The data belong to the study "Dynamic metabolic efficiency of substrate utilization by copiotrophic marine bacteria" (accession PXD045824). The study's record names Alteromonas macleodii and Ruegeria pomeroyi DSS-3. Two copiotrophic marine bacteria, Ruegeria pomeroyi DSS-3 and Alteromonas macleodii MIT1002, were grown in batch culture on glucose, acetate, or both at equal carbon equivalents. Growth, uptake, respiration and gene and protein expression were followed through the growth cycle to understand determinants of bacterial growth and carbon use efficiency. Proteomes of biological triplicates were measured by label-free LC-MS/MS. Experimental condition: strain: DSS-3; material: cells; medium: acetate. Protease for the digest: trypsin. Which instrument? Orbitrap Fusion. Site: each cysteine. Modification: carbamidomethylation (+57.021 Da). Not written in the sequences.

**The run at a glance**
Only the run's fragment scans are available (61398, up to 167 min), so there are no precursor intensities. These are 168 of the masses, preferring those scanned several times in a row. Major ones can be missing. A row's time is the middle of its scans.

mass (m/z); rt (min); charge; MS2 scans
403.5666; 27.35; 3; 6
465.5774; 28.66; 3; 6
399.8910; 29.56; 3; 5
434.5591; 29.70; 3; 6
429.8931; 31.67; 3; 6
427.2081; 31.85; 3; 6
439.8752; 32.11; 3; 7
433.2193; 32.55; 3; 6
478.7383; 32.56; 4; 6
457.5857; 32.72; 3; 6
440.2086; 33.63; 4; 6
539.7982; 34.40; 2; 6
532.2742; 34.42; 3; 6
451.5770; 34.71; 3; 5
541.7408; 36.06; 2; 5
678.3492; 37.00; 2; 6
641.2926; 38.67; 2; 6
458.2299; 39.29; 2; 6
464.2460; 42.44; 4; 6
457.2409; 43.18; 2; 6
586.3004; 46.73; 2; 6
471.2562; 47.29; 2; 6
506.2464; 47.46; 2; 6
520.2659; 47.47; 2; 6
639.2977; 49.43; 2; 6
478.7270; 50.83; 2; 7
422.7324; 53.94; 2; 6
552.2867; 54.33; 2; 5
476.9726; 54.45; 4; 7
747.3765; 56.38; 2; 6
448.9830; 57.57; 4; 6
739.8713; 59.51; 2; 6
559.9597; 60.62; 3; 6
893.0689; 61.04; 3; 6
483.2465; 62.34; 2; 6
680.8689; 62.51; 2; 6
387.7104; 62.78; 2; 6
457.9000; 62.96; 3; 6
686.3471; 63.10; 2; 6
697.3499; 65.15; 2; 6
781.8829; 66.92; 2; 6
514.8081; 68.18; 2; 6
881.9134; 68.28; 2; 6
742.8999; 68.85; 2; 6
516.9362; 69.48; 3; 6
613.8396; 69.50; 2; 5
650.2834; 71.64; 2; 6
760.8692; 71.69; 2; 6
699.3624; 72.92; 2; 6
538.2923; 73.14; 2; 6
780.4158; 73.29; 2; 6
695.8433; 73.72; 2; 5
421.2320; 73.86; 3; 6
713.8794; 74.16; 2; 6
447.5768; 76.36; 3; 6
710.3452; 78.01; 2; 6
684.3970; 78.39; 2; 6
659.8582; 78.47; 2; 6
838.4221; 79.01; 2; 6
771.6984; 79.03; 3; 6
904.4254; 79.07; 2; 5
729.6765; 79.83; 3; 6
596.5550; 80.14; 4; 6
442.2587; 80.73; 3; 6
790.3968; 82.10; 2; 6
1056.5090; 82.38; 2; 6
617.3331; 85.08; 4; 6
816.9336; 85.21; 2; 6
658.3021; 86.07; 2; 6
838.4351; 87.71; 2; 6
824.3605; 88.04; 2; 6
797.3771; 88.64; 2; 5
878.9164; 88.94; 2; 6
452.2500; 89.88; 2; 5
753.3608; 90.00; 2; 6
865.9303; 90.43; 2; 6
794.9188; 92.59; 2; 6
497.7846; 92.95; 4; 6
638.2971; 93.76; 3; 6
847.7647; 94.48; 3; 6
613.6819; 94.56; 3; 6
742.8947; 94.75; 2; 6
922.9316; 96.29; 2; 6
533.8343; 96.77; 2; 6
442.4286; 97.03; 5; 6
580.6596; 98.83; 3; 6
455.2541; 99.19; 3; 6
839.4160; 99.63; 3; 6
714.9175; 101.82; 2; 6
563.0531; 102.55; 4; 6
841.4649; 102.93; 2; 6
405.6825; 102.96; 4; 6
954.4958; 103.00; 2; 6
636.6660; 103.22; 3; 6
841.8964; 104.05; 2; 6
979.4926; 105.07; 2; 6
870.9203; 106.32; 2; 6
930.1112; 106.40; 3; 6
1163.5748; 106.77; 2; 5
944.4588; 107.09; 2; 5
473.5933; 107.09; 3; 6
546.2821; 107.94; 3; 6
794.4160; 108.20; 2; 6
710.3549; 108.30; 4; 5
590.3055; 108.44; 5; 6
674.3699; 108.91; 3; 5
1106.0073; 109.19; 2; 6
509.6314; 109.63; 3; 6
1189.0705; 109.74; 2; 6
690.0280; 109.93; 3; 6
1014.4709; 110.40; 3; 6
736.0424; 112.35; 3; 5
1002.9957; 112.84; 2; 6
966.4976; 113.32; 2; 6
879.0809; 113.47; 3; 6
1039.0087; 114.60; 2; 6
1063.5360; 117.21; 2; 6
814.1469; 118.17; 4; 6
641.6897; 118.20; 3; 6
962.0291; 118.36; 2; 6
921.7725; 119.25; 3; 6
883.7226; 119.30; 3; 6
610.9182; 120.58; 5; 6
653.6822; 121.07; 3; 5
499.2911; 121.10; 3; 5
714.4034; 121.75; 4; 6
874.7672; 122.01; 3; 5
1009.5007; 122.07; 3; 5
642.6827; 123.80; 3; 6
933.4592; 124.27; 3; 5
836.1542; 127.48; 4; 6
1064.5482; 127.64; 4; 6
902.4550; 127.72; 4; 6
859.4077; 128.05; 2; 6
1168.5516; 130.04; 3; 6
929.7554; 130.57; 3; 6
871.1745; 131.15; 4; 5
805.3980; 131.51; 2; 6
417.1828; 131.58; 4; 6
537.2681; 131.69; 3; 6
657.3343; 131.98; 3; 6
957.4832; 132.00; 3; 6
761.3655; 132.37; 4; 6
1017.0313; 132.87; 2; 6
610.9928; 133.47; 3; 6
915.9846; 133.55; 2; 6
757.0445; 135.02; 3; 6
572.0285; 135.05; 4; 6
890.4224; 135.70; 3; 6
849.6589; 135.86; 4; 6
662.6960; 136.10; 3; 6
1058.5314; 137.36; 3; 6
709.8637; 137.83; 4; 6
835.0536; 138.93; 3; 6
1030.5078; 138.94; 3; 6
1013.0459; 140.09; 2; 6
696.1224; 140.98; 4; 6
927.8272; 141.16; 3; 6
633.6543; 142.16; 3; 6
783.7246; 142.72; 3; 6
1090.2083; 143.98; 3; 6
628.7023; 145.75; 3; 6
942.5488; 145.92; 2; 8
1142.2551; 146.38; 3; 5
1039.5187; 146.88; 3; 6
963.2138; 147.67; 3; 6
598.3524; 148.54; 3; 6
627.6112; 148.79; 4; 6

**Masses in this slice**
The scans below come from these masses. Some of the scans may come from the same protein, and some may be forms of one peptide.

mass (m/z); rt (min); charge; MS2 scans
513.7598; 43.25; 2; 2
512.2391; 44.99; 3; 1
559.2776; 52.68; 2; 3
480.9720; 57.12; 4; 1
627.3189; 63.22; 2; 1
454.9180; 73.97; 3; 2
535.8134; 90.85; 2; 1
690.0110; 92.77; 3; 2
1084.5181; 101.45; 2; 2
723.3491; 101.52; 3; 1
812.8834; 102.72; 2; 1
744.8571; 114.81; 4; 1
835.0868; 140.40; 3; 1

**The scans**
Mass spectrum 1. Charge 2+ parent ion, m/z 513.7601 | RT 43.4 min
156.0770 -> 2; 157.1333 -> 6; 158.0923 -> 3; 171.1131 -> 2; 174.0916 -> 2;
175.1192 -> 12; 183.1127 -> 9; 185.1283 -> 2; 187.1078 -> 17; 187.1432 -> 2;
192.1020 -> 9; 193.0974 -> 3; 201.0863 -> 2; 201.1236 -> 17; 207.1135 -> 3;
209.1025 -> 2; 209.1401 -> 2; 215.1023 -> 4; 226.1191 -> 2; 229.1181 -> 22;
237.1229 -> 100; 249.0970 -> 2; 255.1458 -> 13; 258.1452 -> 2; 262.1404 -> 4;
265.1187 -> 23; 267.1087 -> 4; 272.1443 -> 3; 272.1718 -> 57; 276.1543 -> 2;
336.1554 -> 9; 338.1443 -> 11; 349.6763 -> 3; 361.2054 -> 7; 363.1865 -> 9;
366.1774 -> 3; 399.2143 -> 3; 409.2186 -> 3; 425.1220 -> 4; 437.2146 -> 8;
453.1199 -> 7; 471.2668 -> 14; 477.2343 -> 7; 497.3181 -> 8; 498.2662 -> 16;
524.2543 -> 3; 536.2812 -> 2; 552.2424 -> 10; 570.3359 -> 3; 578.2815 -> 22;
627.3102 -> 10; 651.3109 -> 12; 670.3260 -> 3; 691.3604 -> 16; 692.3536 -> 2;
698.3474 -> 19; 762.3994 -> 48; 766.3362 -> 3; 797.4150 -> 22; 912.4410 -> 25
What it could be:
1) TYAITNSEK (almost certain)
Source protein: CBS domain protein (SPO1631, Q5LSY3)
Interpreted peaks:
276.1543,y2 +EK
363.1865,y3 +S
477.2343,y4 +N
578.2815,y5 +T
691.3604,y6 +I
762.3994,y7 +A
265.1187,b2 +TY
336.1554,b3 +A
258.1452,y2-H2O
237.1229,a2
Probably mixed in: IDVAEHVDK (2+), giving b2 229.1181, y2 262.1404, y3 361.2054, y4 498.2662, y5 627.3102, y6 698.3474, y7 797.4150, y8 912.4410

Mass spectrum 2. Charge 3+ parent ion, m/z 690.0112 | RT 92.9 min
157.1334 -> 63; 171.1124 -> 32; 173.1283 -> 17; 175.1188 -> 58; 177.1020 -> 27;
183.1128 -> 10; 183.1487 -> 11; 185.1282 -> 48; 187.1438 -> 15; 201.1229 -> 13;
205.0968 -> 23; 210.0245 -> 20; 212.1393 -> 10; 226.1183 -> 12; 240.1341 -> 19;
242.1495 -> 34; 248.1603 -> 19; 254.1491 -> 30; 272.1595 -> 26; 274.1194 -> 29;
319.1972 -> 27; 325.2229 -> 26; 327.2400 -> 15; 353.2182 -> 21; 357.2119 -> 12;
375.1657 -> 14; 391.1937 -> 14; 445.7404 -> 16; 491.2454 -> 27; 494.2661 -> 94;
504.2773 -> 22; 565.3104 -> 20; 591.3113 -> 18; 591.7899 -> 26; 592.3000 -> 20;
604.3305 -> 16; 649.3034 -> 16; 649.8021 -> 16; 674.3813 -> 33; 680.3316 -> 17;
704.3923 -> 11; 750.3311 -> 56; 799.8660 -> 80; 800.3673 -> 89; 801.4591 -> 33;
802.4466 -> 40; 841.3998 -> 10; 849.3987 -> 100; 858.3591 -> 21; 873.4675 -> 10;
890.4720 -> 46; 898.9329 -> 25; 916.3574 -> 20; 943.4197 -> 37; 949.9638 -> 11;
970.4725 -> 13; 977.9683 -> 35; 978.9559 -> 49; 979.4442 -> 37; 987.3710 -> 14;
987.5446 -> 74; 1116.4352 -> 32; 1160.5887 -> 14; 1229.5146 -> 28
What it could be: unidentified

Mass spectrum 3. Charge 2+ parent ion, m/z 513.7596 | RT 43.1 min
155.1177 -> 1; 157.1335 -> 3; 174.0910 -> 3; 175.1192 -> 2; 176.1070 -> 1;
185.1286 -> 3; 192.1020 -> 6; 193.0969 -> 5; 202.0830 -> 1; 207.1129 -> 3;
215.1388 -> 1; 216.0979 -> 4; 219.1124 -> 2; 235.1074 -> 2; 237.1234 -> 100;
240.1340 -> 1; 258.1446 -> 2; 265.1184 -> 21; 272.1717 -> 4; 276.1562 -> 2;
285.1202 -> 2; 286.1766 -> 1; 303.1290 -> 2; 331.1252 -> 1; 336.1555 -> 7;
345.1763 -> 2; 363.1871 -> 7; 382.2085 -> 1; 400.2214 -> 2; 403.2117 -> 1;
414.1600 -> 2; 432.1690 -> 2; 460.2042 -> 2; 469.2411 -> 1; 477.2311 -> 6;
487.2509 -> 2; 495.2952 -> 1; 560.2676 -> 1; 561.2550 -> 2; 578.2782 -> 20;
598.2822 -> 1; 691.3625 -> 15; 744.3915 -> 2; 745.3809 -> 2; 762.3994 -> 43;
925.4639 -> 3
Same precursor as scan 1 and at about the same time. Shared peaks include scan 1's b2, b3, y2, y3, y4, y5, y6 and y7.
What it could be:
1) TYAITNSEK (almost certain)
Source protein: CBS domain protein (SPO1631, Q5LSY3)
Interpreted peaks:
276.1562,y2 +EK
363.1871,y3 +S
477.2311,y4 +N
578.2782,y5 +T
691.3625,y6 +I
762.3994,y7 +A
925.4639,y8 +Y
265.1184,b2 +TY
336.1555,b3 +A
258.1446,y2-H2O
345.1763,y3-H2O
460.2042,y4-NH3
560.2676,y5-H2O
561.2550,y5-NH3
744.3915,y7-H2O
237.1234,a2
157.1335,int AI-CO
185.1286,int AI
202.0830,int NS
207.1129,int YA-CO
215.1388,int IT
216.0979,int TN
235.1074,int YA
285.1202,int TNS-H2O
286.1766,int AIT
303.1290,int TNS
331.1252,int NSE
400.2214,int AITN

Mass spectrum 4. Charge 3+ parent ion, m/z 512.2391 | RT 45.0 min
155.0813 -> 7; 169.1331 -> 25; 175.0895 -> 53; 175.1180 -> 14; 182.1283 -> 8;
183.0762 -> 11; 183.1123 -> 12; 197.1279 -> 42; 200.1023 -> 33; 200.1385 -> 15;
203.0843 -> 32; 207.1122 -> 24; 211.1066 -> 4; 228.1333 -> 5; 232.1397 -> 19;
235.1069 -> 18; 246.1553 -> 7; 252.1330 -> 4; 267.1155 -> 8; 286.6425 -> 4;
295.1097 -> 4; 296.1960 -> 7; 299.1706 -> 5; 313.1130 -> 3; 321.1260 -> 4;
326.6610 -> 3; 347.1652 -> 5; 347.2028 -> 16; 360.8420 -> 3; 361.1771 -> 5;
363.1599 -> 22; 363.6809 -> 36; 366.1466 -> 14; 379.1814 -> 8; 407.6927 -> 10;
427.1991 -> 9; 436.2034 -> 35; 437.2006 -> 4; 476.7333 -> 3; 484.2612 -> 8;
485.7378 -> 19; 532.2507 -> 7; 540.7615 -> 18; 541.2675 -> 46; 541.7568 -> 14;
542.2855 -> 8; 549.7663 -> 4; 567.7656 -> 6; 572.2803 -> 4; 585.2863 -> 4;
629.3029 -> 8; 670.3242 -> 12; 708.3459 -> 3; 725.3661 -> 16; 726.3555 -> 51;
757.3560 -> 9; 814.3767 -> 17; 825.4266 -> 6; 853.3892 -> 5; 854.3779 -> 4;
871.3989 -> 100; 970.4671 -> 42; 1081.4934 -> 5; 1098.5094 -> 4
What it could be:
1) AMYAQVGGSEGHTAR (almost certain)
Source protein: CBS domain protein (SPO1631, Q5LSY3)
Interpreted peaks:
175.1180,y1 +R
246.1553,y2 +A
347.2028,y3 +T
484.2612,y4 +H
670.3242,y6 +EG
757.3560,y7 +S
379.1814,y7++
814.3767,y8 +G
407.6927,y8++
871.3989,y9 +G
436.2034,y9++
970.4671,y10 +V
485.7378,y10++
549.7663,y11++ +Q
585.2863,y12++ +A
203.0843,b2 +AM
366.1466,b3 +Y
326.6610,y6-H2O++
853.3892,y9-H2O
854.3779,y9-NH3
427.1991,y9-H2O++
476.7333,y10-H2O++
1081.4934,y11-NH3
540.7615,y11-H2O++
175.0895,a2
200.1023,int AQ
200.1385,int QV-CO
207.1122,int YA-CO
228.1333,int QV
235.1069,int YA
267.1155,int MY-CO
295.1097,int MY
299.1706,int AQV

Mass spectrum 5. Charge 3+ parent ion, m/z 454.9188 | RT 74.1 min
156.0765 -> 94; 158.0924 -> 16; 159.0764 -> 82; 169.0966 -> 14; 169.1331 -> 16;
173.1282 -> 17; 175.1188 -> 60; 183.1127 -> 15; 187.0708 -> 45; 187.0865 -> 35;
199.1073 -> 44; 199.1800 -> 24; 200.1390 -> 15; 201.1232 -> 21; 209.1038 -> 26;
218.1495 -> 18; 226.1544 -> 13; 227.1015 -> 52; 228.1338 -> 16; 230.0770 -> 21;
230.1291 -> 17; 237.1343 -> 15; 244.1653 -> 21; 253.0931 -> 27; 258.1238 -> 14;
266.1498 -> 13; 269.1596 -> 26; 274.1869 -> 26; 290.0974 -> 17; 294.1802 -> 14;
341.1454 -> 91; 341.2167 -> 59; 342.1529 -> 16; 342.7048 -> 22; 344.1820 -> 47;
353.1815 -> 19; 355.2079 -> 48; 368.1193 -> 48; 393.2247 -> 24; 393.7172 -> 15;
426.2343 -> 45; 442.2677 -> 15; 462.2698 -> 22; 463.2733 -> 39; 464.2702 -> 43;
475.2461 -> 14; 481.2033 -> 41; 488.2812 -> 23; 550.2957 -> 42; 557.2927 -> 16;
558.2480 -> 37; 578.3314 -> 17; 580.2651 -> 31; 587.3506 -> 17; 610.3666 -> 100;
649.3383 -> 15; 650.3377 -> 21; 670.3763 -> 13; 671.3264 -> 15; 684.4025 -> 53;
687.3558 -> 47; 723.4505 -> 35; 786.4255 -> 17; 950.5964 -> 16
What it could be:
1) GEPENIIGVVHAK (almost certain)
Source protein: CBS domain protein (SPO1631, Q5LSY3)
Interpreted peaks:
218.1495,y2 +AK
355.2079,y3 +H
610.3666,y6 +GVV
723.4505,y7 +I
187.0708,b2 +GE
200.1390,y2-H2O
201.1232,y2-NH3
159.0764,a2

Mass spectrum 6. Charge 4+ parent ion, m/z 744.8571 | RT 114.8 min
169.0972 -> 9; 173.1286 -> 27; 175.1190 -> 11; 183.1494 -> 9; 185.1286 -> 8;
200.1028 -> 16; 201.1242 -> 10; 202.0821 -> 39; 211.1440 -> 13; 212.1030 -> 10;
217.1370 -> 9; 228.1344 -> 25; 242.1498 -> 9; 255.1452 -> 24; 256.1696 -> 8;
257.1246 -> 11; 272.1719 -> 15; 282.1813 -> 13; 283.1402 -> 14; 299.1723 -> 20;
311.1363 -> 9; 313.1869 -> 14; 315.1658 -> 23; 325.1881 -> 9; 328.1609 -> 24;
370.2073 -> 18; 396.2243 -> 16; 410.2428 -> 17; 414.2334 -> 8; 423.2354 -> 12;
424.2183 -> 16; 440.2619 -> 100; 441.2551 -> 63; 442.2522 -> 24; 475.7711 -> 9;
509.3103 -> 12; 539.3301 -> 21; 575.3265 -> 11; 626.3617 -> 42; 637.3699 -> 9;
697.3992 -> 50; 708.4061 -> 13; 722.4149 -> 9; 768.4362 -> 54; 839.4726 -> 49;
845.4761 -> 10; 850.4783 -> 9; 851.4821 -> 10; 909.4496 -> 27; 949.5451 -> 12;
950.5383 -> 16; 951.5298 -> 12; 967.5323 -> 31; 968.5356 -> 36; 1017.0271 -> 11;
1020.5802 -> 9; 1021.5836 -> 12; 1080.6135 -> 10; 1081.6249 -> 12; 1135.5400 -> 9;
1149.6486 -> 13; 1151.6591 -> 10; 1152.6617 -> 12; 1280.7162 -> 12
What it could be:
1) SNIVMLDADAEPETILEHCLQSPHTR (about even)
Source protein: CBS domain protein (SPO1631, Q5LSY3), if the peptide is right
Interpreted peaks:
175.1190,y1 +R
1135.5400,y9
909.4496,y15++
202.0821,b2 +SN
315.1658,b3 +I
414.2334,b4 +V
396.2243,b4-H2O
Probably mixed in: AALNAPLAQVQALQAAASVPAPR (3+), giving y2 272.1719, b4 370.2073, y4 440.2619, y5 539.3301, y6 626.3617, y7 697.3992, b8 722.4149, y8 768.4362, y9 839.4726, b9 850.4783, b10 949.5451, y10 967.5323, y11 1080.6135

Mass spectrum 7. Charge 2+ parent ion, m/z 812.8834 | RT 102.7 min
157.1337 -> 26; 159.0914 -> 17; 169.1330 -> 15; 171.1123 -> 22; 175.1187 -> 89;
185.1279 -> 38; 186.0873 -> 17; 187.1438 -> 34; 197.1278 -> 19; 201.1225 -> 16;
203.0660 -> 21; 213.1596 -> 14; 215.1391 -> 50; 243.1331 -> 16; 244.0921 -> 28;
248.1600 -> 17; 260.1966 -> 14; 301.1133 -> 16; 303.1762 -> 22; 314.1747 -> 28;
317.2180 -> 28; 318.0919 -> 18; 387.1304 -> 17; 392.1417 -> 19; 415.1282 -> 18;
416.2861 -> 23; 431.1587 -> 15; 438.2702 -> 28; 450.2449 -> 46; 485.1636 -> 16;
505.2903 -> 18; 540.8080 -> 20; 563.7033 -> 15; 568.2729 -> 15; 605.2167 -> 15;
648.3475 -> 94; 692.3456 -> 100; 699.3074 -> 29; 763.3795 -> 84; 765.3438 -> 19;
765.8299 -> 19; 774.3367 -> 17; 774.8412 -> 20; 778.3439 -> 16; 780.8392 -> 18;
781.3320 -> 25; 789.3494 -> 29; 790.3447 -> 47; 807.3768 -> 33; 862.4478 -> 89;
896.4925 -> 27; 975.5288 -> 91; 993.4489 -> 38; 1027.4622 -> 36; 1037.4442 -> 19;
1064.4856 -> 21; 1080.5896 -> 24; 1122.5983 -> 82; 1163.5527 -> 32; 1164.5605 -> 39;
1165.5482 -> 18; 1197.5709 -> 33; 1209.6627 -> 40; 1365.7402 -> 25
What it could be:
1) SDDGQFLVDGAMTIR (almost certain)
Source protein: CBS domain protein (SPO1631, Q5LSY3)
Interpreted peaks:
175.1187,y1 +R
648.3475,y6
763.3795,y7 +D
862.4478,y8 +V
975.5288,y9 +L
1122.5983,y10 +F
203.0660,b2 +SD
318.0919,b3 +D
485.1636,b5-H2O
244.0921,int DGA
301.1133,int DGQ

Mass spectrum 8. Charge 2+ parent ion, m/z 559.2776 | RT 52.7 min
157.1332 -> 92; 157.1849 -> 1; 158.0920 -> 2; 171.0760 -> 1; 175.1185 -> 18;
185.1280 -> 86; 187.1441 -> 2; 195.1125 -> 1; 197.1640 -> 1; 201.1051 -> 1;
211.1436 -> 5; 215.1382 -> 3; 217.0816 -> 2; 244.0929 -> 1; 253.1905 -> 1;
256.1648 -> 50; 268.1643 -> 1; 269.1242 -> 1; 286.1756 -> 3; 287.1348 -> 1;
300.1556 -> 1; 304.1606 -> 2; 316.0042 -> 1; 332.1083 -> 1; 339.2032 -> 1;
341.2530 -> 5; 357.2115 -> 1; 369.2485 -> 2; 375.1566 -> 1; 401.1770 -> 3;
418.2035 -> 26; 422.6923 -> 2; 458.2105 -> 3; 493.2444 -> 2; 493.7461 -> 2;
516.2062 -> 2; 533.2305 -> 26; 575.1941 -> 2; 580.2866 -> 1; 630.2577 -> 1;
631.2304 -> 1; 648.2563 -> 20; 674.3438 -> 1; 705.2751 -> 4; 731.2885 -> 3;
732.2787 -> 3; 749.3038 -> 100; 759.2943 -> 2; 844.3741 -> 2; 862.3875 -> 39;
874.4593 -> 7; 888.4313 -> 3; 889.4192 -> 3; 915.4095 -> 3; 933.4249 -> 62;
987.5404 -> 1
What it could be:
1) ALAITDDNER (almost certain)
Source protein: CBS domain protein (SPO1631, Q5LSY3)
Interpreted peaks:
175.1185,y1 +R
304.1606,y2 +E
418.2035,y3 +N
533.2305,y4 +D
648.2563,y5 +D
749.3038,y6 +T
375.1566,y6++
862.3875,y7 +I
933.4249,y8 +A
185.1280,b2 +AL
256.1648,b3 +A
369.2485,b4 +I
158.0920,y1-NH3
287.1348,y2-NH3
401.1770,y3-NH3
516.2062,y4-NH3
631.2304,y5-NH3
731.2885,y6-H2O
732.2787,y6-NH3
844.3741,y7-H2O
422.6923,y7-H2O++
915.4095,y8-H2O
458.2105,y8-H2O++
157.1332,a2
341.2530,a4
187.1441,int IT-CO
215.1382,int IT
217.0816,int TD
244.0929,int NE
268.1643,int AIT-H2O
286.1756,int AIT
332.1083,int TDD

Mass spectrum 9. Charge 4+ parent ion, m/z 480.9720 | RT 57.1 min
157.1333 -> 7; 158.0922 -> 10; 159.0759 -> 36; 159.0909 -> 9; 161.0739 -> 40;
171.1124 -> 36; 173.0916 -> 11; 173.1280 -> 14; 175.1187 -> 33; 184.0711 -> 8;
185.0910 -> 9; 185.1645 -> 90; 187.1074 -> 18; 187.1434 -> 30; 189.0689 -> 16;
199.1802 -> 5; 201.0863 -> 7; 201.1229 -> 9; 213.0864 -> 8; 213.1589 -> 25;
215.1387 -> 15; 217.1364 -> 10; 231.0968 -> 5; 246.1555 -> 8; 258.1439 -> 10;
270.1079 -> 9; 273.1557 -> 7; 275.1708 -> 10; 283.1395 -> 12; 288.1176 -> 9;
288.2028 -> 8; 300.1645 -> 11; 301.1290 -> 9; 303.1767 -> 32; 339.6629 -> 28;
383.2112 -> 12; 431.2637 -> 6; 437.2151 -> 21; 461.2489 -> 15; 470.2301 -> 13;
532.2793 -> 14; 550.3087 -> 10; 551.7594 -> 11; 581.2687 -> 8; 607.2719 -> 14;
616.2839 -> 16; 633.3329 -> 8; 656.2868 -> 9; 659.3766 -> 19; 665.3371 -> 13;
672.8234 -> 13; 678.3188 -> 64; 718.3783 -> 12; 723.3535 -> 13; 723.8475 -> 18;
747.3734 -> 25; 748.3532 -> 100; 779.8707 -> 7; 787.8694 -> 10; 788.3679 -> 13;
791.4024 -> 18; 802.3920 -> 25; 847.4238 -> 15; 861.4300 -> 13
What it could be: unassigned

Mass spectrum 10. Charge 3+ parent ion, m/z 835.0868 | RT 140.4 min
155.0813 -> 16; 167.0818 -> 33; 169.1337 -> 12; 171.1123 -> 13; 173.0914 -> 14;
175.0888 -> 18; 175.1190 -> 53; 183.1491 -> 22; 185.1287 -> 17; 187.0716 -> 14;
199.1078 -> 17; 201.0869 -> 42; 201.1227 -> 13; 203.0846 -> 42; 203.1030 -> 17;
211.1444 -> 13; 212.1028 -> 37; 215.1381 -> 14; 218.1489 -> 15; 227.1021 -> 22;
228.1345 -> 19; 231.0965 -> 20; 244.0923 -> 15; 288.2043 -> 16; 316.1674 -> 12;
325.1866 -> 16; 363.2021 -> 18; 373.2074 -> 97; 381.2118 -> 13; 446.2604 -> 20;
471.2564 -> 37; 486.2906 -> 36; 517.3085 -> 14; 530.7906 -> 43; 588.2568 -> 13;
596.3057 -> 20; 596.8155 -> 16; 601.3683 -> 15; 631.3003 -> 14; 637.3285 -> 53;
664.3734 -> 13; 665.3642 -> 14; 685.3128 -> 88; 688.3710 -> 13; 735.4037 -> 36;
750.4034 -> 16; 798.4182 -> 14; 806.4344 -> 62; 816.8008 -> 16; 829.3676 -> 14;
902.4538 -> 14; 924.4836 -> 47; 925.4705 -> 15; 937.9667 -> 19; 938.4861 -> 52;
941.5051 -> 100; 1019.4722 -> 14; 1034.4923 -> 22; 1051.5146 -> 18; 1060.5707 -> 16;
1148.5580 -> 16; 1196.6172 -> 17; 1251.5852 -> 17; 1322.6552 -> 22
What it could be: unassigned

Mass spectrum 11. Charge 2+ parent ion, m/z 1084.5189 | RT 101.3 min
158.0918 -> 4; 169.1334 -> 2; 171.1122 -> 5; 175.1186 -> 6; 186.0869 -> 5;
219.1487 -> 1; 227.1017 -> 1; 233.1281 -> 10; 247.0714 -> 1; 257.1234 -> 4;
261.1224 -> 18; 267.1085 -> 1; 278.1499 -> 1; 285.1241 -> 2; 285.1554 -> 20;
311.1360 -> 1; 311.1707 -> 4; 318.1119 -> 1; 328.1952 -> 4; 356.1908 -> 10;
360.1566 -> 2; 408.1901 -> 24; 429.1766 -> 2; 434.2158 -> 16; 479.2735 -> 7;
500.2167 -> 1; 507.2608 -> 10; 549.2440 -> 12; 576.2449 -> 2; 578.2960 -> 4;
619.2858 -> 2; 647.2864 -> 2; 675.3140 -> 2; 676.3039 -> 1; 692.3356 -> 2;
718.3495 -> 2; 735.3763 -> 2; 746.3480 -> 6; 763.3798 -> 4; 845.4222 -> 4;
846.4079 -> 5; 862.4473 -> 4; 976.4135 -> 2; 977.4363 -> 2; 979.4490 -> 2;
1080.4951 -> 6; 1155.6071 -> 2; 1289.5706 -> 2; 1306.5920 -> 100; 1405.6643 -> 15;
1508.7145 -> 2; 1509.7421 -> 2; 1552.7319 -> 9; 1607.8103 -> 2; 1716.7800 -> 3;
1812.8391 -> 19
What it could be:
1) VANAPYFVPETTTLDDQMR (almost certain)
Source protein: CBS domain protein (SPO1631, Q5LSY3)
Interpreted peaks:
175.1186,y1 +R
434.2158,y3 +QM
549.2440,y4 +D
979.4490,y8
1080.4951,y9 +T
1306.5920,y11 +PE
1405.6643,y12 +V
1552.7319,y13 +F
1812.8391,y15 +PY
171.1122,b2 +VA
285.1554,b3 +N
356.1908,b4 +A
763.3798,b7 +PYF
862.4473,b8 +V
158.0918,y1-NH3
1289.5706,y11-NH3
746.3480,b7-NH3
845.4222,b8-NH3
328.1952,a4
735.3763,a7
186.0869,int AN
227.1017,int PE
233.1281,int PY-CO
257.1234,int ANA
261.1224,int PY
311.1360,int YF
408.1901,int PYF
507.2608,int PYFV

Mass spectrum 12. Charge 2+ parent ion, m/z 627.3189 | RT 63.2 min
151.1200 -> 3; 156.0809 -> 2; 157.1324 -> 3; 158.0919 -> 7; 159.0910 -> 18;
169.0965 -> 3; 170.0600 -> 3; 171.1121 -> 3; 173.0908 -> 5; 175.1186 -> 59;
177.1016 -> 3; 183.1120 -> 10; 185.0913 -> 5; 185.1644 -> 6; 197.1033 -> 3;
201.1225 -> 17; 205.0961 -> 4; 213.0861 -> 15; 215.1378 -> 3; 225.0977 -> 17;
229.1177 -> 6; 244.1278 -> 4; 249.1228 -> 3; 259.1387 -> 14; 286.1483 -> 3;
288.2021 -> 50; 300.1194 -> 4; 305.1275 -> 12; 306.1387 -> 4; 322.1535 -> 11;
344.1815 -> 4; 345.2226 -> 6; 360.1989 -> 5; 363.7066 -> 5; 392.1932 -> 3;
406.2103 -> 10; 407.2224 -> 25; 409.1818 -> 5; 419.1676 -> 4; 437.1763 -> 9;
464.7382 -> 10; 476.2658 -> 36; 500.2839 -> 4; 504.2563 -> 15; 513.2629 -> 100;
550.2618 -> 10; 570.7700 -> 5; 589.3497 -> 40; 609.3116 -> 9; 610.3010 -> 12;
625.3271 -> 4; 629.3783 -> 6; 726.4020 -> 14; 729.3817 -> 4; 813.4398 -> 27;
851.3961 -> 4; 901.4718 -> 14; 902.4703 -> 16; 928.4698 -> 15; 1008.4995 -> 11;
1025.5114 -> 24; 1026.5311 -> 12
What it could be:
1) IDPDSHIMAVR (almost certain)
Source protein: CBS domain protein (SPO1631, Q5LSY3)
Interpreted peaks:
175.1186,y1 +R
345.2226,y3 +AV
476.2658,y4 +M
589.3497,y5 +I
726.4020,y6 +H
363.7066,y6++
813.4398,y7 +S
407.2224,y7++
928.4698,y8 +D
464.7382,y8++
1025.5114,y9 +P
513.2629,y9++
570.7700,y10++ +D
229.1177,b2 +ID
158.0919,y1-NH3
1008.4995,y9-NH3
504.2563,y9-H2O++
201.1225,a2
171.1121,int AV
185.0913,int DP-CO
197.1033,int SH-CO
213.0861,int DP
225.0977,int SH
300.1194,int PDS
437.1763,int PDSH
550.2618,int PDSHI

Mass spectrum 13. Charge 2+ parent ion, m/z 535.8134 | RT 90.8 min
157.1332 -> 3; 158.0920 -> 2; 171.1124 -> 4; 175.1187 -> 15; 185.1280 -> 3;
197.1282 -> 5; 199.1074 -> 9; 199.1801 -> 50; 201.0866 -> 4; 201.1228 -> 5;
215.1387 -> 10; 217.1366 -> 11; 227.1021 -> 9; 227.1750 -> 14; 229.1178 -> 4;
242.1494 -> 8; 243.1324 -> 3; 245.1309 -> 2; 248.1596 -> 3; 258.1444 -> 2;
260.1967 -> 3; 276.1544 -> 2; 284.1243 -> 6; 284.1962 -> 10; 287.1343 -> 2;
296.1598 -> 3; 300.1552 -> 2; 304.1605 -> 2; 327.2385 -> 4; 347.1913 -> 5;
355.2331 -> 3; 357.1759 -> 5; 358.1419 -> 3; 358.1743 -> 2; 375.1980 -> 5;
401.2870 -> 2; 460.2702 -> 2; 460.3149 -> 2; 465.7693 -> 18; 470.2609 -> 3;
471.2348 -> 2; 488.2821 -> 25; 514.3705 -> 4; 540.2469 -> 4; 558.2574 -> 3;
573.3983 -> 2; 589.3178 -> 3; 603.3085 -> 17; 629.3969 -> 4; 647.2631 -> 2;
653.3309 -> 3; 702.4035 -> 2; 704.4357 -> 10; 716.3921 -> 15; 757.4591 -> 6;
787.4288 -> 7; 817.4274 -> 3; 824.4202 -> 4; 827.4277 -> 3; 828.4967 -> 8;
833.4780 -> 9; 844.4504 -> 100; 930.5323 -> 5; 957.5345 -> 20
What it could be:
1) ILGALDLAER (almost certain)
Source protein: CBS domain protein (SPO1631, Q5LSY3)
Interpreted peaks:
175.1187,y1 +R
304.1605,y2 +E
375.1980,y3 +A
488.2821,y4 +L
603.3085,y5 +D
716.3921,y6 +L
787.4288,y7 +A
844.4504,y8 +G
957.5345,y9 +L
227.1750,b2 +IL
284.1962,b3 +G
355.2331,b4 +A
158.0920,y1-NH3
287.1343,y2-NH3
358.1743,y3-NH3
827.4277,y8-NH3
470.2609,y9-H2O++
199.1801,a2
327.2385,a4
157.1332,int AL-CO
171.1124,int LG
185.1280,int AL
201.0866,int AE
201.1228,int LD-CO
229.1178,int LD
242.1494,int LGA
300.1552,int ALD
357.1759,int GALD
Probably mixed in: MKPADFTDLEIAEK (3+), giving y2 276.1544, y3 347.1913, y5 589.3178, y6 702.4035, y7 817.4274

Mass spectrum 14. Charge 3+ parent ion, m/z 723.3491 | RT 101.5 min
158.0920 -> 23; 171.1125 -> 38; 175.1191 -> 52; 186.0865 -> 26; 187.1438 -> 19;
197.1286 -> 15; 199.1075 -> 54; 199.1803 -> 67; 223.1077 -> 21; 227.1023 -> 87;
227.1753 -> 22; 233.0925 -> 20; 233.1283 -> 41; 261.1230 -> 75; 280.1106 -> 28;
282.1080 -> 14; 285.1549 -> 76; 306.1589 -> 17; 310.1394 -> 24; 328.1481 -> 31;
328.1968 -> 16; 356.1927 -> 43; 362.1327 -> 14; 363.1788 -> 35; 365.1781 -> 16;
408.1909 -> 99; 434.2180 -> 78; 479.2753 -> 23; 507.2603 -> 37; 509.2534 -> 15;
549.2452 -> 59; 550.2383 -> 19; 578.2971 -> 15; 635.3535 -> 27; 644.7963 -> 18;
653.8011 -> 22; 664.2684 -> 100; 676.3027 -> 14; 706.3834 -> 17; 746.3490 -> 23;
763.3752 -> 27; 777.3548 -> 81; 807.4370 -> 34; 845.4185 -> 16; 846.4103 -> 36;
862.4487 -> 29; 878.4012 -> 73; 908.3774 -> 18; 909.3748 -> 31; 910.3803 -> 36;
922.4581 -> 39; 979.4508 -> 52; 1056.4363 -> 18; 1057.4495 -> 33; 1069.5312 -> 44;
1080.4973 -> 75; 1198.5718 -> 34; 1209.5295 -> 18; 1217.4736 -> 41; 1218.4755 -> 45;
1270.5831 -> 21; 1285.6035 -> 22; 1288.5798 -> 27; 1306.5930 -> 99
Same neutral mass as scan 11, at another charge and at about the same time. The peaks in common include scan 11's b7, b8, y1, y3, y4, y8, y9 and y11.
What it could be:
1) VANAPYFVPETTTLDDQMR (almost certain)
Source protein: CBS domain protein (SPO1631, Q5LSY3)
Interpreted peaks:
175.1191,y1 +R
306.1589,y2 +M
434.2180,y3 +Q
549.2452,y4 +D
664.2684,y5 +D
777.3548,y6 +L
878.4012,y7 +T
979.4508,y8 +T
1080.4973,y9 +T
1209.5295,y10 +E
1306.5930,y11 +P
653.8011,y11++
171.1125,b2 +VA
285.1549,b3 +N
356.1927,b4 +A
763.3752,b7 +PYF
862.4487,b8 +V
158.0920,y1-NH3
1288.5798,y11-H2O
644.7963,y11-H2O++
746.3490,b7-NH3
845.4185,b8-NH3
328.1968,a4
186.0865,int AN
197.1286,int VP
199.1075,int PE-CO
227.1023,int PE
233.1283,int PY-CO
261.1230,int PY
310.1394,int PET-H2O
328.1481,int PET
408.1909,int PYF
507.2603,int PYFV

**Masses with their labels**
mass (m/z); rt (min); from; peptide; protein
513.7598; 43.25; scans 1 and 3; TYAITNSEK; CBS domain protein (Q5LSY3)
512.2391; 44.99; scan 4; AMYAQVGGSEGHTAR; CBS domain protein (Q5LSY3)
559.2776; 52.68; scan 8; ALAITDDNER; CBS domain protein (Q5LSY3)
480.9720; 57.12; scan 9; unknown; -
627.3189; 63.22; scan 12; IDPDSHIMAVR; CBS domain protein (Q5LSY3)
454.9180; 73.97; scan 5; GEPENIIGVVHAK; CBS domain protein (Q5LSY3)
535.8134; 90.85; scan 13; ILGALDLAER; CBS domain protein (Q5LSY3)
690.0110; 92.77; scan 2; unknown; -
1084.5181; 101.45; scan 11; VANAPYFVPETTTLDDQMR; CBS domain protein (Q5LSY3)
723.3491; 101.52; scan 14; VANAPYFVPETTTLDDQMR; CBS domain protein (Q5LSY3)
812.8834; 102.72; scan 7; SDDGQFLVDGAMTIR; CBS domain protein (Q5LSY3)
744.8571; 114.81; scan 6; SNIVMLDADAEPETILEHCLQSPHTR (uncertain); CBS domain protein (Q5LSY3), if the peptide is right
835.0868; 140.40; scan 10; unknown; -

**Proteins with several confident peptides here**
- Scans 1, 3, 4, 5, 7, 8, 11, 12, 13 and 14: 8 peptides of CBS domain protein (SPO1631, Q5LSY3). These scans cover residues 58-67, 121-129, 167-177, 201-210, 251-263, 268-282, 291-309 and 360-374 of its 435 residues. Scan 6 may belong here too.